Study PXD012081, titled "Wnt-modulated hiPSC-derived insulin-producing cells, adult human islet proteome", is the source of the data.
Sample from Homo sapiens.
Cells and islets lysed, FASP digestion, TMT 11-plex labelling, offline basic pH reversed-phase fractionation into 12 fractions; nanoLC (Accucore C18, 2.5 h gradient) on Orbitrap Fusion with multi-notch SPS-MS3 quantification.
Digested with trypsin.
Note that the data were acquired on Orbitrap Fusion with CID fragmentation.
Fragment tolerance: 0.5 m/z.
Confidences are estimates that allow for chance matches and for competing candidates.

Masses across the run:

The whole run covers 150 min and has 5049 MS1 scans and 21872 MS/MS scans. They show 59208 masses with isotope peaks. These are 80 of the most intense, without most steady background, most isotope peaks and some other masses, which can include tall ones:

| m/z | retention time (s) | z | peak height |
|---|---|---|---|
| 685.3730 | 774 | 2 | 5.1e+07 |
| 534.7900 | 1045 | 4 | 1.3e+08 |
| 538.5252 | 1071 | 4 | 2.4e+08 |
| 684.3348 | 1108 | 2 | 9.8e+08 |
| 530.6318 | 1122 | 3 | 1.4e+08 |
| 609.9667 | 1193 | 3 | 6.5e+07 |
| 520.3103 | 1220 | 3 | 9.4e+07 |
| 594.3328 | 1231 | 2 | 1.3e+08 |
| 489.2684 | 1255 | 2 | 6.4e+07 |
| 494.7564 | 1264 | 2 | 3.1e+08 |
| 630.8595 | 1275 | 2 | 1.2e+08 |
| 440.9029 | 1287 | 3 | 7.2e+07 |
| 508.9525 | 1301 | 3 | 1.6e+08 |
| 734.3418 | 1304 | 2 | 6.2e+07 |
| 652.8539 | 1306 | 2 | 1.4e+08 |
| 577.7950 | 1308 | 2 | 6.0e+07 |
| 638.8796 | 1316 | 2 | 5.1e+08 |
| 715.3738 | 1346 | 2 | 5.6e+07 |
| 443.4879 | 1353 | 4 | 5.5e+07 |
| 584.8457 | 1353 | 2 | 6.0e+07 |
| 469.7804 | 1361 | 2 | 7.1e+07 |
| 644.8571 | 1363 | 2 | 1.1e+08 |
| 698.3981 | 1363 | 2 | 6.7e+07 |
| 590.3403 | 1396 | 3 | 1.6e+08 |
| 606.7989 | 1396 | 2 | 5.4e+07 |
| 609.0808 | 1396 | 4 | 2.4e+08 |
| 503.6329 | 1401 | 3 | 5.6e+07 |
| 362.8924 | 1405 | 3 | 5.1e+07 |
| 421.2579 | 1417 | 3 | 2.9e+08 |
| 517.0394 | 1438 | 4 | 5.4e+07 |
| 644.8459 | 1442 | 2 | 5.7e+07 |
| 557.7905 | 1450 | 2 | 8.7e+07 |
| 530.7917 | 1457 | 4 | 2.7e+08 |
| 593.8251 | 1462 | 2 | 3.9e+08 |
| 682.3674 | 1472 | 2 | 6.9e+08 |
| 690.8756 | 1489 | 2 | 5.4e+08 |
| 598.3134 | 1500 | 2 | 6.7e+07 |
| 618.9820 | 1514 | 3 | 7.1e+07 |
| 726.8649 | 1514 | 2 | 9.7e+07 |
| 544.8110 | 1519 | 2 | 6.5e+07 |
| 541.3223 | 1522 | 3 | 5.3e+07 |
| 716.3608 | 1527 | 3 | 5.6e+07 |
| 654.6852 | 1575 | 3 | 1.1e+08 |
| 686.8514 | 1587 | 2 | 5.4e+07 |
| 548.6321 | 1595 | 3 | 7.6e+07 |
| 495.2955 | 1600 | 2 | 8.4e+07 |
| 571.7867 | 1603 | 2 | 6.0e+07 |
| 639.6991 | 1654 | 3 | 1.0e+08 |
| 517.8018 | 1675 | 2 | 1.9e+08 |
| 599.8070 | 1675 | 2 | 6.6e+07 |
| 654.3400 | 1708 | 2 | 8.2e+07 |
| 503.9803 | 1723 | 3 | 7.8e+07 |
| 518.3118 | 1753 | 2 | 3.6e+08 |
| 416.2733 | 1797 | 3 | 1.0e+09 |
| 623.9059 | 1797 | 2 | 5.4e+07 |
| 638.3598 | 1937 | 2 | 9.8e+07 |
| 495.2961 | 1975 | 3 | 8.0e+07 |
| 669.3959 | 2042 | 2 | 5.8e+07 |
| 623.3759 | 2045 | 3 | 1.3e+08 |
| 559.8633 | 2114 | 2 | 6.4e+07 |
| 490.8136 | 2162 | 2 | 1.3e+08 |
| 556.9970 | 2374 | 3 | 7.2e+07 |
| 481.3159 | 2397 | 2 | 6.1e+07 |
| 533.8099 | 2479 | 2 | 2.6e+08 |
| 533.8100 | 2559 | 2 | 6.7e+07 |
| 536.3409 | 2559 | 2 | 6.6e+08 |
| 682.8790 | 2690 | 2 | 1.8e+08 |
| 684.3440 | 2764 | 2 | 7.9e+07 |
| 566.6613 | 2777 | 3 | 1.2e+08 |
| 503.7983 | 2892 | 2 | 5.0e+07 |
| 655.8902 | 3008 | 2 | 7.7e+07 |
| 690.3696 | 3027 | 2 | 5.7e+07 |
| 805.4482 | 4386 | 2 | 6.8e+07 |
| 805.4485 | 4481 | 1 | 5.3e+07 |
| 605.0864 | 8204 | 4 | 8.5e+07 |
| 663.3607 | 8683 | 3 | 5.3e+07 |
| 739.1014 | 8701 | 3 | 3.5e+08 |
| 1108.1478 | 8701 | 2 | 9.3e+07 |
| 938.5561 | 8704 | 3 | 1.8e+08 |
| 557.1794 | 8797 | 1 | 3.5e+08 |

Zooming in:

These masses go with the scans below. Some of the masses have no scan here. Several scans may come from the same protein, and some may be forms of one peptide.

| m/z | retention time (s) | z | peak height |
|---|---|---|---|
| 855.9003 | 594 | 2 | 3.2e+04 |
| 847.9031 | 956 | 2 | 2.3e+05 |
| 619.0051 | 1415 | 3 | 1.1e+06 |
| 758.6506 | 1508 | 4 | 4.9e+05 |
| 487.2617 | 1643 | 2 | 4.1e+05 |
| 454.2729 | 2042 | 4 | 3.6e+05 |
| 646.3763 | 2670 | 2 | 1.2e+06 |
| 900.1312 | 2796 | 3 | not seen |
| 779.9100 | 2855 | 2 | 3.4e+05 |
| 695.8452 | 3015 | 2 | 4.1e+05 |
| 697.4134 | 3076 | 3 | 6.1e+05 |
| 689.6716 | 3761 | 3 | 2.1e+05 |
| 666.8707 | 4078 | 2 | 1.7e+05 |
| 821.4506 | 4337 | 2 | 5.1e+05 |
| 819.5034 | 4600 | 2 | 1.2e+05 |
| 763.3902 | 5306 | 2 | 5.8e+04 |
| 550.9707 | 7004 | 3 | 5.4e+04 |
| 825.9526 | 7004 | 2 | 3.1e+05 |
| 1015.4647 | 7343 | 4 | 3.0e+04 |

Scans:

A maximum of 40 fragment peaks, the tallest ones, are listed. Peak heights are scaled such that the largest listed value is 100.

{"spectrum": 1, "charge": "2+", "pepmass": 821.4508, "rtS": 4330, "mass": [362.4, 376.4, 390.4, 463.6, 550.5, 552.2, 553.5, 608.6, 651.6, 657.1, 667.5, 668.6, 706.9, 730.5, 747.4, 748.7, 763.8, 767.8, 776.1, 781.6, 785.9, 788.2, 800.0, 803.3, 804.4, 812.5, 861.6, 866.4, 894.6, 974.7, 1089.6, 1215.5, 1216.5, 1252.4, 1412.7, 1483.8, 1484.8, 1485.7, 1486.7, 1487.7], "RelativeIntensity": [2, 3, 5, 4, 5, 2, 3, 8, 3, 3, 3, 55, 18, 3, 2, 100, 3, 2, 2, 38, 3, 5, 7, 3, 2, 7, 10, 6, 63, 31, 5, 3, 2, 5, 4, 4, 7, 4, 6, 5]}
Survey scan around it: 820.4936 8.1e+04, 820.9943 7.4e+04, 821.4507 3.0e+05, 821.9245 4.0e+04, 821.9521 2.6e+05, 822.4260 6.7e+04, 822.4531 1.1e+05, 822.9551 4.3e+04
ID: (+229.16)-C(+57.02)YDLIPTSSK(+229.16) [very strong]
Source protein: 5'-AMP-activated protein kinase subunit gamma-1 (PRKAG1, P54619)
Fragment annotation: 362.4 = a1 | 376.4 = y1 | 390.4 = b1 | 463.6 = y2 | 550.5 = y3 | 553.5 = b2 | 651.6 = y4 | 668.6 = b3 | 730.5 = y5-18 | 748.7 = y5 | 781.6 = b4 | 812.5 = precursor-18(2+) | 861.6 = y6 | 894.6 = b5 | 974.7 = y7

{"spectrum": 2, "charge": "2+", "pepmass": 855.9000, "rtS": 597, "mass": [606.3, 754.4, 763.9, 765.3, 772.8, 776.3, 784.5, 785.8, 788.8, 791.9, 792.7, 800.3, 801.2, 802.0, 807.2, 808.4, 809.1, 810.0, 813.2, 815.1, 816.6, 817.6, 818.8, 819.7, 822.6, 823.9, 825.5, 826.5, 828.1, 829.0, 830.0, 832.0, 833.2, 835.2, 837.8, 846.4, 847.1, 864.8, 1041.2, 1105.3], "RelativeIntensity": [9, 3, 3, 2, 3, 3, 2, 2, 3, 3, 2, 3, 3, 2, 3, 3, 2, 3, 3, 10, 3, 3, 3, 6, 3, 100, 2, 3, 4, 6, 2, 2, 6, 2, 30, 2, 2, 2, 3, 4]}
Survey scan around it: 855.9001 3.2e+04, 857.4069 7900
ID: (+229.16)-NLGQSNM(+15.99)DSENTR [weak]
Source protein: Serine-protein kinase ATM (ATM, Q13315), if the peptide is right
Fragment annotation: 606.3 = y5 | 825.5 = b6-18 | 826.5 = b6-17

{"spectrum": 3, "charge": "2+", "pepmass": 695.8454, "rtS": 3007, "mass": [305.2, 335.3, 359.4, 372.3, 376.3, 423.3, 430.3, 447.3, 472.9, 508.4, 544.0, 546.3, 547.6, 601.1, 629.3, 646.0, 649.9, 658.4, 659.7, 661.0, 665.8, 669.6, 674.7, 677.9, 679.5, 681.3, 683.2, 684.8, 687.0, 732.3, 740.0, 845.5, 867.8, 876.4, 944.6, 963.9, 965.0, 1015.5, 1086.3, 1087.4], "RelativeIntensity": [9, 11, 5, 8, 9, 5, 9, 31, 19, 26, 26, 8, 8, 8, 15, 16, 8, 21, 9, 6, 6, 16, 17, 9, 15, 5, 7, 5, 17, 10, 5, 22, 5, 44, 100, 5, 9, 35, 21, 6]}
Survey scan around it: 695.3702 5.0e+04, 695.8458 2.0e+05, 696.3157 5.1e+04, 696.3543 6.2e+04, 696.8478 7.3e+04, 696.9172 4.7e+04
ID: (+229.16)-EGMGQLVAANDG [very strong]
Source protein: Pygopus homolog 2 (PYGO2, Q9BRQ0)
Fragment annotation: 305.2 = y3 | 359.4 = b1 | 376.3 = y4 | 430.3 = y5-17 | 447.3 = y5 | 546.3 = y6 | 687.0 = precursor-18(2+) | 845.5 = b6 | 944.6 = b7 | 1015.5 = b8 or y11-17

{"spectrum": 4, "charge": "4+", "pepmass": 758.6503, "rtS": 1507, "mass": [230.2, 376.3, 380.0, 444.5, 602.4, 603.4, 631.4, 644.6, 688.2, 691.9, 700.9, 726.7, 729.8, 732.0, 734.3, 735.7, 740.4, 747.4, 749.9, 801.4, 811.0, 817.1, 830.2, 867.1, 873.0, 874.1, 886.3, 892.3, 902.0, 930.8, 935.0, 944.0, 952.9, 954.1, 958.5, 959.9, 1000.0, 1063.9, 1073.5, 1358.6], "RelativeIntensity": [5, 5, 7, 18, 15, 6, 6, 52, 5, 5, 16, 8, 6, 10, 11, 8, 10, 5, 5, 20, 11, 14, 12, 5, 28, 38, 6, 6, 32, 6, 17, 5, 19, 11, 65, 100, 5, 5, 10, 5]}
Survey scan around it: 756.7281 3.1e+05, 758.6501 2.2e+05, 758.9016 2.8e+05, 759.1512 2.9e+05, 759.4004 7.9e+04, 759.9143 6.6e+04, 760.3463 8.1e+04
ID: (+229.16)-VSQSPSK(+229.16)DSEENPATEERPEK(+229.16) [very strong]
Source protein: Syntaxin-18 (STX18, Q9P2W9)
Fragment annotation: 376.3 = y1 | 380.0 = y4(2+) | 444.5 = y5(2+) | 602.4 = y3 | 603.4 = y3 13C | 631.4 = b4 | 644.6 = b8(2+) | 688.2 = b9(2+) | 740.4 = y4-18 | 801.4 = y17(3+) | 811.0 = b18(3+) | 817.1 = b11(2+) | 830.2 = y18(3+) | 873.0 = y13(2+) or y19(3+) | 874.1 = b12(2+) | 886.3 = b20(3+) | 902.0 = y20(3+) | 930.8 = y14(2+) | 1063.9 = b16-18(2+) | 1073.5 = b16(2+)

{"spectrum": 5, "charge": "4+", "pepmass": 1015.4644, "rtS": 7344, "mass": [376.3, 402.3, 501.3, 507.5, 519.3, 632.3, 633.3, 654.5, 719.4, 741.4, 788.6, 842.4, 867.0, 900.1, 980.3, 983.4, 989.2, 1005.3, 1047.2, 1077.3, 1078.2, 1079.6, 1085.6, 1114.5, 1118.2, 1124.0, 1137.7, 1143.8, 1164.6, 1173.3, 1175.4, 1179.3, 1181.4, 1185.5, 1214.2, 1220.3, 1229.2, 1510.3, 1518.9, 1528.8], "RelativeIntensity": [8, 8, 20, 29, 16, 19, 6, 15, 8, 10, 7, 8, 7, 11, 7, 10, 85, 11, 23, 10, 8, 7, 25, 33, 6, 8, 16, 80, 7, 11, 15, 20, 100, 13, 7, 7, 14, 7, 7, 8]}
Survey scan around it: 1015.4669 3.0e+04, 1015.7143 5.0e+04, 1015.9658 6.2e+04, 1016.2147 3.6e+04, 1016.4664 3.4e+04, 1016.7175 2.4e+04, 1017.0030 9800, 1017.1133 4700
ID: (+42.01)-M(+15.99)ETVISSDSSPAVENEHPQETPESNNSVYTSFMK(+229.16) [strong]
Source protein: 5'-AMP-activated protein kinase subunit gamma-1 (PRKAG1, P54619)
Fragment annotation: 376.3 = y1 | 501.3 = b4-18 | 507.5 = y2 | 519.3 = b4 | 632.3 = b5 | 633.3 = b5 13C | 654.5 = y3 | 719.4 = b6 | 741.4 = y4 | 788.6 = b7-18 | 842.4 = y5 | 867.0 = y13(2+) | 900.1 = y21(3+) | 989.2 = y24(3+) | 1005.3 = y6 | 1047.2 = y26(3+) | 1085.6 = y27(3+) or y17-18(2+) | 1114.5 = y28(3+) | 1214.2 = y31(3+) | 1518.9 = b28-18(2+)

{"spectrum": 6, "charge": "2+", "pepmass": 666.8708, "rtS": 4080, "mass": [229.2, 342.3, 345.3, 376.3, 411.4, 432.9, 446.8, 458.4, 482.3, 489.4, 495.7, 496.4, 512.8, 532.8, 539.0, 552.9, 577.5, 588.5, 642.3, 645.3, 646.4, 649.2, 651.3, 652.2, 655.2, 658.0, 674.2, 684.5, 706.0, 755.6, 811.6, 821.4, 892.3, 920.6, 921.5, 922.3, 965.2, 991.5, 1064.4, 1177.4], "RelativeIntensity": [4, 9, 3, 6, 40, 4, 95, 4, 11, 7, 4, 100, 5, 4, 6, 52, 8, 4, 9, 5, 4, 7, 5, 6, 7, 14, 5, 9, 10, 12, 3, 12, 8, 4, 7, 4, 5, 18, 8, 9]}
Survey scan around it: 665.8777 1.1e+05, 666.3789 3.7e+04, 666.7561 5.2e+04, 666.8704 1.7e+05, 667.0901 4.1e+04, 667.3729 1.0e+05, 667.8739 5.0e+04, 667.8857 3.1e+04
ID: unidentified

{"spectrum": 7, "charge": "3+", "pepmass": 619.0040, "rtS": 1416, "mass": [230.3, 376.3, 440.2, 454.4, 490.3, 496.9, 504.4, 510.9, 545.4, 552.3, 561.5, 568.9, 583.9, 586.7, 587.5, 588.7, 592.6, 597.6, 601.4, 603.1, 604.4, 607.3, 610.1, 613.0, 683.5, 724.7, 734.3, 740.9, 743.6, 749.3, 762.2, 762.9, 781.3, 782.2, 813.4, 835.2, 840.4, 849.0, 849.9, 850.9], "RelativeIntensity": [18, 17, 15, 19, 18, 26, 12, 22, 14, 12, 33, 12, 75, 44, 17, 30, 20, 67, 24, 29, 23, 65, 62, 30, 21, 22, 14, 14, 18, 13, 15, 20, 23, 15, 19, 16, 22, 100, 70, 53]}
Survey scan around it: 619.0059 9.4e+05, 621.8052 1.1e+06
ID: (+229.16)-K(+229.16)C(+57.02)C(+57.02)LTDENK(+229.16) [strong]
Source protein: DENN domain-containing protein 10 (DENND10, Q8TCE6) (or a close relative)
Fragment annotation: 376.3 = y1 | 454.4 = b3(2+) | 490.3 = y2 | 510.9 = b4(2+) | 552.3 = b5-18(2+) | 561.5 = b5(2+) | 601.4 = y3-18 | 613.0 = precursor-18(3+) | 683.5 = b7(2+) | 734.3 = y4

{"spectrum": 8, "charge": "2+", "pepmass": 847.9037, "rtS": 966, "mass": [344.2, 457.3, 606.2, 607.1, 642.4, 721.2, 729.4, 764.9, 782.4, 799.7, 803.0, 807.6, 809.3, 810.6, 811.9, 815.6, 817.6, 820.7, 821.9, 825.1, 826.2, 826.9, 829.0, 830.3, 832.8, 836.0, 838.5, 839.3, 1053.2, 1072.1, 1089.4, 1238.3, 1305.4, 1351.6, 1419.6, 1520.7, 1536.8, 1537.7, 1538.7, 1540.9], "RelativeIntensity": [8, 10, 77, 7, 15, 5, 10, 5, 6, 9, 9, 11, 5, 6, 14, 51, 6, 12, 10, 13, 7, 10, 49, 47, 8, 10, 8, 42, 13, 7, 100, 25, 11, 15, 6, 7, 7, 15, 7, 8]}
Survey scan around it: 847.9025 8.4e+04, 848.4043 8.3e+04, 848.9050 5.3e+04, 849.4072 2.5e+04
ID: (+229.16)-NLGQSNMDSENTR [very strong]
Source protein: Serine-protein kinase ATM (ATM, Q13315)
Fragment annotation: 344.2 = b1 | 457.3 = b2 | 606.2 = y5 | 607.1 = y5 13C | 642.4 = b4 | 721.2 = y6 | 729.4 = b5 | 839.3 = precursor-18(2+) | 1053.2 = y9 | 1089.4 = b8 | 1238.3 = y11 | 1305.4 = b10 | 1351.6 = y12 | 1419.6 = b11 | 1520.7 = b12

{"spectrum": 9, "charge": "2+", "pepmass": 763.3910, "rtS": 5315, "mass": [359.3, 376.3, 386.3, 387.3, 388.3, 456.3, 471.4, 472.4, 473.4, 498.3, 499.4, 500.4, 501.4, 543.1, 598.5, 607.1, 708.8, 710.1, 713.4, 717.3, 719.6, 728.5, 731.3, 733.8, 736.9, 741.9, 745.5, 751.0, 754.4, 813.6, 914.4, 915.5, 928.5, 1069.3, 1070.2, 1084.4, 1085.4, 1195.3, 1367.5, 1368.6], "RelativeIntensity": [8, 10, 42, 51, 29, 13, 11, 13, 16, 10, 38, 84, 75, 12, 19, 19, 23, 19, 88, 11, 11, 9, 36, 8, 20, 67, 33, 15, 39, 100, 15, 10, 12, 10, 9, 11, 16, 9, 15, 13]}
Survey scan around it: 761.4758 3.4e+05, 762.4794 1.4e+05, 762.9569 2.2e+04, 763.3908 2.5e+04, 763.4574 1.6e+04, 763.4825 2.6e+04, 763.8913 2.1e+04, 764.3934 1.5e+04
ID: (+229.16)-TGPLN(+0.98)FVTC(+57.02)MR [very weak]
Source protein: Ester hydrolase C11orf54 (C11orf54, Q9H0W9), if the peptide is right
Fragment annotation: 598.5 = b4 | 713.4 = b5 | 754.4 = precursor-18(2+) | 813.6 = y6 | 928.5 = y7

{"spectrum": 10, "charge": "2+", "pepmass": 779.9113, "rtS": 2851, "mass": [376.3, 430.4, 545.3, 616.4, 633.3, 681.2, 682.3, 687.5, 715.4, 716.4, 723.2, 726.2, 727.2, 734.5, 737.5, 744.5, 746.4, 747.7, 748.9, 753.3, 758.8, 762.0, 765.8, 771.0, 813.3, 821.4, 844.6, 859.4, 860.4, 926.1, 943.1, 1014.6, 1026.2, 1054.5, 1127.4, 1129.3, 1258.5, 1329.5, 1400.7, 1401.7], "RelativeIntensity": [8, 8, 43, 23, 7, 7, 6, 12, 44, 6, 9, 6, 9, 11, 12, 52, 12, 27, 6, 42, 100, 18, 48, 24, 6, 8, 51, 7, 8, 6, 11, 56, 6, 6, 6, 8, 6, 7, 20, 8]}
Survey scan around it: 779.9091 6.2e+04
ID: (+229.16)-AEDAVPTLTPC(+57.02)R [very strong]
Source protein: Cytochrome b-c1 complex subunit 1, mitochondrial (UQCRC1, P31930)
Fragment annotation: 430.4 = b2 | 545.3 = b3 | 616.4 = b4 | 687.5 = a5 | 715.4 = b5 | 716.4 = b5 13C | 747.7 = y6 | 771.0 = precursor-18(2+) | 844.6 = y7 | 1014.6 = y9 | 1258.5 = y11

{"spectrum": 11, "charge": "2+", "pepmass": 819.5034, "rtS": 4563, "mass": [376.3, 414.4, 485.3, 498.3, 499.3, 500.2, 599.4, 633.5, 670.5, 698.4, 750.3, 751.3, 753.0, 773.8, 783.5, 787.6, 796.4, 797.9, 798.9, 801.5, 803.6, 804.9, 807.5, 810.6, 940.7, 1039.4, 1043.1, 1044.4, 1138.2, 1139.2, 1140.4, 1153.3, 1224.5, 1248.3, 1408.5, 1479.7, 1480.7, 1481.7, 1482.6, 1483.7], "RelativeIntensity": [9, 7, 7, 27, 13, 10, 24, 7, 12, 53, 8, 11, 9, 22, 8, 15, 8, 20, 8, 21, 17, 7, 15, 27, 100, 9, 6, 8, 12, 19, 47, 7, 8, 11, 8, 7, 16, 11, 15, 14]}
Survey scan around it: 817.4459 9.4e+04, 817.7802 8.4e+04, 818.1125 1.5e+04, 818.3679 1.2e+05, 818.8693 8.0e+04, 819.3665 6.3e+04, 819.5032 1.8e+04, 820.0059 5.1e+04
ID: (+229.16)-AIANVPPIQEK(+229.16) [very strong]
Source protein: Crooked neck-like protein 1 (CRNKL1, Q9BZJ0)
Fragment annotation: 376.3 = y1 | 414.4 = b2 | 485.3 = b3 | 599.4 = b4 | 633.5 = y3 | 670.5 = a5 | 698.4 = b5 | 810.6 = precursor-18(2+) | 940.7 = y6 | 1039.4 = y7 | 1224.5 = y9

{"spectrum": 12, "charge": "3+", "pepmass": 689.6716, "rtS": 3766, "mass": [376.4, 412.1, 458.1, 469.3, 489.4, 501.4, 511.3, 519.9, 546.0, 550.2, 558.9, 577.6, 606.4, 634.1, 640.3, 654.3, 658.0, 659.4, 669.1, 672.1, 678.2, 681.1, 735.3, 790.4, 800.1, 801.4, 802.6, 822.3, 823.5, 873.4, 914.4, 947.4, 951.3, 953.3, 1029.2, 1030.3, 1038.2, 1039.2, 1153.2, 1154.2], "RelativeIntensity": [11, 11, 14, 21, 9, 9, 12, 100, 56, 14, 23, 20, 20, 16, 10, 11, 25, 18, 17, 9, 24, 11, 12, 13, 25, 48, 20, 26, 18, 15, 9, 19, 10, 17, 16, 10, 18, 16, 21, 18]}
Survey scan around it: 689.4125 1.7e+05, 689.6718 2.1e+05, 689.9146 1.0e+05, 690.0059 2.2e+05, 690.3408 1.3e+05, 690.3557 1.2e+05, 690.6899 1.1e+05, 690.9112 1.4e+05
ID: (+229.16)-STTPANLDSESEHFFR [very strong]
Source protein: Serine-protein kinase ATM (ATM, Q13315)
Fragment annotation: 469.3 = y3 | 519.9 = y8(2+) | 558.9 = b9(2+) | 577.6 = y9(2+) | 606.4 = y4 | 634.1 = y10(2+) | 659.4 = a5 | 735.3 = y5 | 800.1 = b13(2+) | 801.4 = b6 | 802.6 = b6 13C | 822.3 = y6 | 873.4 = b14(2+) | 914.4 = b7 | 947.4 = b15(2+) | 951.3 = y7

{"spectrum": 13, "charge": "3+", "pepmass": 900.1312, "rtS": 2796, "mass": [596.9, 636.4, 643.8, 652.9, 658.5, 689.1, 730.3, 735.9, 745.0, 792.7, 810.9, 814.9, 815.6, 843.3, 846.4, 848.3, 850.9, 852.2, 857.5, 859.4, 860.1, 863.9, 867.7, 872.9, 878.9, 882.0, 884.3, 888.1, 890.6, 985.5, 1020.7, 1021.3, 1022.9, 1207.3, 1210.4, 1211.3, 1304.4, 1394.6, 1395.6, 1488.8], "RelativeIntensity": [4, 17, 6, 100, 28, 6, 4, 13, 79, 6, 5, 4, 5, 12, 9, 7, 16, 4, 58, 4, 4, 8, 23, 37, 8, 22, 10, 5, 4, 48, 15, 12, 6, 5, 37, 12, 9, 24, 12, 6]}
ID: (+229.16)-GQAATPETPQPSPPGGSGSEPYK(+229.16) [strong]
Source protein: Hepatocyte nuclear factor 4-alpha (HNF4A, P41235)
Fragment annotation: 636.4 = y3 | 643.8 = y11-18(2+) | 652.9 = y11(2+) | 658.5 = b5 | 735.9 = y13-18(2+) | 745.0 = y13(2+) | 843.3 = b16-18(2+) or b16-17(2+) | 848.3 = y15-18(2+) | 857.5 = y15(2+) | 884.3 = b7 | 985.5 = b8 | 1020.7 = y18(2+) | 1022.9 = b20-18(2+) | 1210.4 = b10 | 1211.3 = b10 13C | 1304.4 = y11 | 1394.6 = b12 | 1395.6 = b12 13C | 1488.8 = y13

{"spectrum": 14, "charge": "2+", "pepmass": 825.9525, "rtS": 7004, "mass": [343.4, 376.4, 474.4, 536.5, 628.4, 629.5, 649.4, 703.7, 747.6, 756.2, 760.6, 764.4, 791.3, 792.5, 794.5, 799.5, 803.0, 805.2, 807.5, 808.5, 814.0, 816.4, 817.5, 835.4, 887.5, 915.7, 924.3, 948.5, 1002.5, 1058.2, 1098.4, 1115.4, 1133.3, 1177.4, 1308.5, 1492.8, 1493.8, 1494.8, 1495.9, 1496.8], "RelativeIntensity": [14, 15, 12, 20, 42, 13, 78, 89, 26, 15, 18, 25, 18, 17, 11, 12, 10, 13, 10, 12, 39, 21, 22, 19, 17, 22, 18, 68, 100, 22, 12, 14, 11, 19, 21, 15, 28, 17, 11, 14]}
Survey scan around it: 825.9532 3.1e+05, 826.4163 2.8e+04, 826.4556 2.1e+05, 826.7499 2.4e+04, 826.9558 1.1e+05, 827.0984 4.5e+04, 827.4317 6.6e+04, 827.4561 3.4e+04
ID: (+229.16)-LMNDIADIC(+57.02)K(+229.16) [very strong]
Source protein: Serine-protein kinase ATM (ATM, Q13315)
Fragment annotation: 343.4 = b1 | 376.4 = y1 | 474.4 = b2 | 536.5 = y2 | 649.4 = y3 | 703.7 = b4 | 764.4 = y4 | 799.5 = b5-17 | 816.4 = b5 | 835.4 = y5 | 887.5 = b6 | 948.5 = y6 | 1002.5 = b7 | 1098.4 = b8-17 | 1115.4 = b8 | 1177.4 = y8 | 1308.5 = y9

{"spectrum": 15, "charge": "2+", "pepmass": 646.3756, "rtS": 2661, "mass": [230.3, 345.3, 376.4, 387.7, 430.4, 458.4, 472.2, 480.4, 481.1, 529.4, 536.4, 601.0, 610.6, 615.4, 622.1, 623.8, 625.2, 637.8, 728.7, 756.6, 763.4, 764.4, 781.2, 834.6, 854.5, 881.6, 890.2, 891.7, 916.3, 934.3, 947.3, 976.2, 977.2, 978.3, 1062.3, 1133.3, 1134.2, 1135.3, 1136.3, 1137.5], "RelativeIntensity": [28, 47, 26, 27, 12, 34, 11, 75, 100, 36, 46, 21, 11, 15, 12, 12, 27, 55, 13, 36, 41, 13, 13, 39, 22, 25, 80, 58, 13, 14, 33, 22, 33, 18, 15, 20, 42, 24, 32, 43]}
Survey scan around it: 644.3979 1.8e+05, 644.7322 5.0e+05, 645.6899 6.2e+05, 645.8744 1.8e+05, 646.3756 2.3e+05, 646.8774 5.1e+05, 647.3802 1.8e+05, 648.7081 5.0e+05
ID: (+229.16)-DLANIC(+57.02)K(+229.16) [strong]
Source protein: Complex I assembly factor TIMMDC1, mitochondrial (TIMMDC1, Q9NPL8)
Fragment annotation: 345.3 = b1 | 376.4 = y1 | 430.4 = a2 | 458.4 = b2 | 529.4 = b3 | 536.4 = y2 | 615.4 = a4 | 637.8 = precursor-18(2+) | 756.6 = b5 | 763.4 = y4 | 764.4 = y4 13C | 834.6 = y5 | 916.3 = b6 | 947.3 = y6

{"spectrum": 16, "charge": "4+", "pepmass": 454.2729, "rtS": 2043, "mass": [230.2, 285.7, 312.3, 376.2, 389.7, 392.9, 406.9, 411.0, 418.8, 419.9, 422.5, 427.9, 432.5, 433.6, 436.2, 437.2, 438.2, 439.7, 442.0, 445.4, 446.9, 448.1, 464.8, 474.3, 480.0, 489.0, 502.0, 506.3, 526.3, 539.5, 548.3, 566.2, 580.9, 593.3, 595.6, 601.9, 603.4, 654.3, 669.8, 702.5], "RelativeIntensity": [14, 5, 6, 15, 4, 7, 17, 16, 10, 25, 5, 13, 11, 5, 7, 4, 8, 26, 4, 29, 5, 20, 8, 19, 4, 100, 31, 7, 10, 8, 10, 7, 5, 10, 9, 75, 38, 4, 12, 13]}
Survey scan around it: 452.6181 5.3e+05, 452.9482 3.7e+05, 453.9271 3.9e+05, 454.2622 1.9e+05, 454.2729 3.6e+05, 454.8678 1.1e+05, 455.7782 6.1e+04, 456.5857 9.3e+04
ID: (+229.16)-LYLK(+229.16)PSQDVHR [very strong]
Source protein: Serine-protein kinase ATM (ATM, Q13315)
Fragment annotation: 312.3 = y2 | 419.9 = y7(2+) | 489.0 = b4(2+) | 506.3 = b2 | 526.3 = y4 | 580.9 = b6(2+) | 654.3 = y5 | 702.5 = b8(2+)

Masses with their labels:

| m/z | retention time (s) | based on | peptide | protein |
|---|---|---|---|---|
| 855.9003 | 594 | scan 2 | (+229.16)-NLGQSNM(+15.99)DSENTR (uncertain) | ATM, if the peptide is right |
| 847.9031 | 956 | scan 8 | (+229.16)-NLGQSNMDSENTR | ATM |
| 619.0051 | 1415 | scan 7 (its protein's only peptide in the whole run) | (+229.16)-K(+229.16)C(+57.02)C(+57.02)LTDENK(+229.16) | DENND10 (or a close relative) (rests on one peptide) |
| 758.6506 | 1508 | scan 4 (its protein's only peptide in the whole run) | (+229.16)-VSQSPSK(+229.16)DSEENPATEERPEK(+229.16) | STX18 (rests on one peptide) |
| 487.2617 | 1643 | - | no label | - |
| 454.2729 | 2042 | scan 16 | (+229.16)-LYLK(+229.16)PSQDVHR | ATM |
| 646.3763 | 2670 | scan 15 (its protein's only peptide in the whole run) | (+229.16)-DLANIC(+57.02)K(+229.16) | TIMMDC1 (rests on one peptide) |
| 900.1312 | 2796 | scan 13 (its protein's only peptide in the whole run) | (+229.16)-GQAATPETPQPSPPGGSGSEPYK(+229.16) | HNF4A (rests on one peptide) |
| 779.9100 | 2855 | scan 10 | (+229.16)-AEDAVPTLTPC(+57.02)R | UQCRC1 |
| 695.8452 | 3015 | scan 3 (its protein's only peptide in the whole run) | (+229.16)-EGMGQLVAANDG | PYGO2 (rests on one peptide) |
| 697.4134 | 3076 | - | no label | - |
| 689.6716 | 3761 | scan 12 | (+229.16)-STTPANLDSESEHFFR | ATM |
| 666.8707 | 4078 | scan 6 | no label | - |
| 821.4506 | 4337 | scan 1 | (+229.16)-C(+57.02)YDLIPTSSK(+229.16) | PRKAG1 |
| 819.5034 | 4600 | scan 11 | (+229.16)-AIANVPPIQEK(+229.16) | CRNKL1 |
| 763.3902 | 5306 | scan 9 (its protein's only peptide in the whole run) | (+229.16)-TGPLN(+0.98)FVTC(+57.02)MR (only a guess) | C11orf54, if the peptide is right (rests on one peptide) |
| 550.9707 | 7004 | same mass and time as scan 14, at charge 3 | (+229.16)-LMNDIADIC(+57.02)K(+229.16) | ATM |
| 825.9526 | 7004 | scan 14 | (+229.16)-LMNDIADIC(+57.02)K(+229.16) | ATM |
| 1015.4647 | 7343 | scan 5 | (+42.01)-M(+15.99)ETVISSDSSPAVENEHPQETPESNNSVYTSFMK(+229.16) | PRKAG1 |

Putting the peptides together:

- Scans 1 and 5: 2 peptides of 5'-AMP-activated protein kinase subunit gamma-1 (PRKAG1, P54619). These scans cover residues 1-34 and 38-47 of its 331 residues.
- Scans 8, 12, 14 and 16: 4 peptides of Serine-protein kinase ATM (ATM, Q13315). These scans cover residues 174-184, 811-820, 1000-1012 and 1883-1898 of its 3056 residues. Scan 2 may belong here too.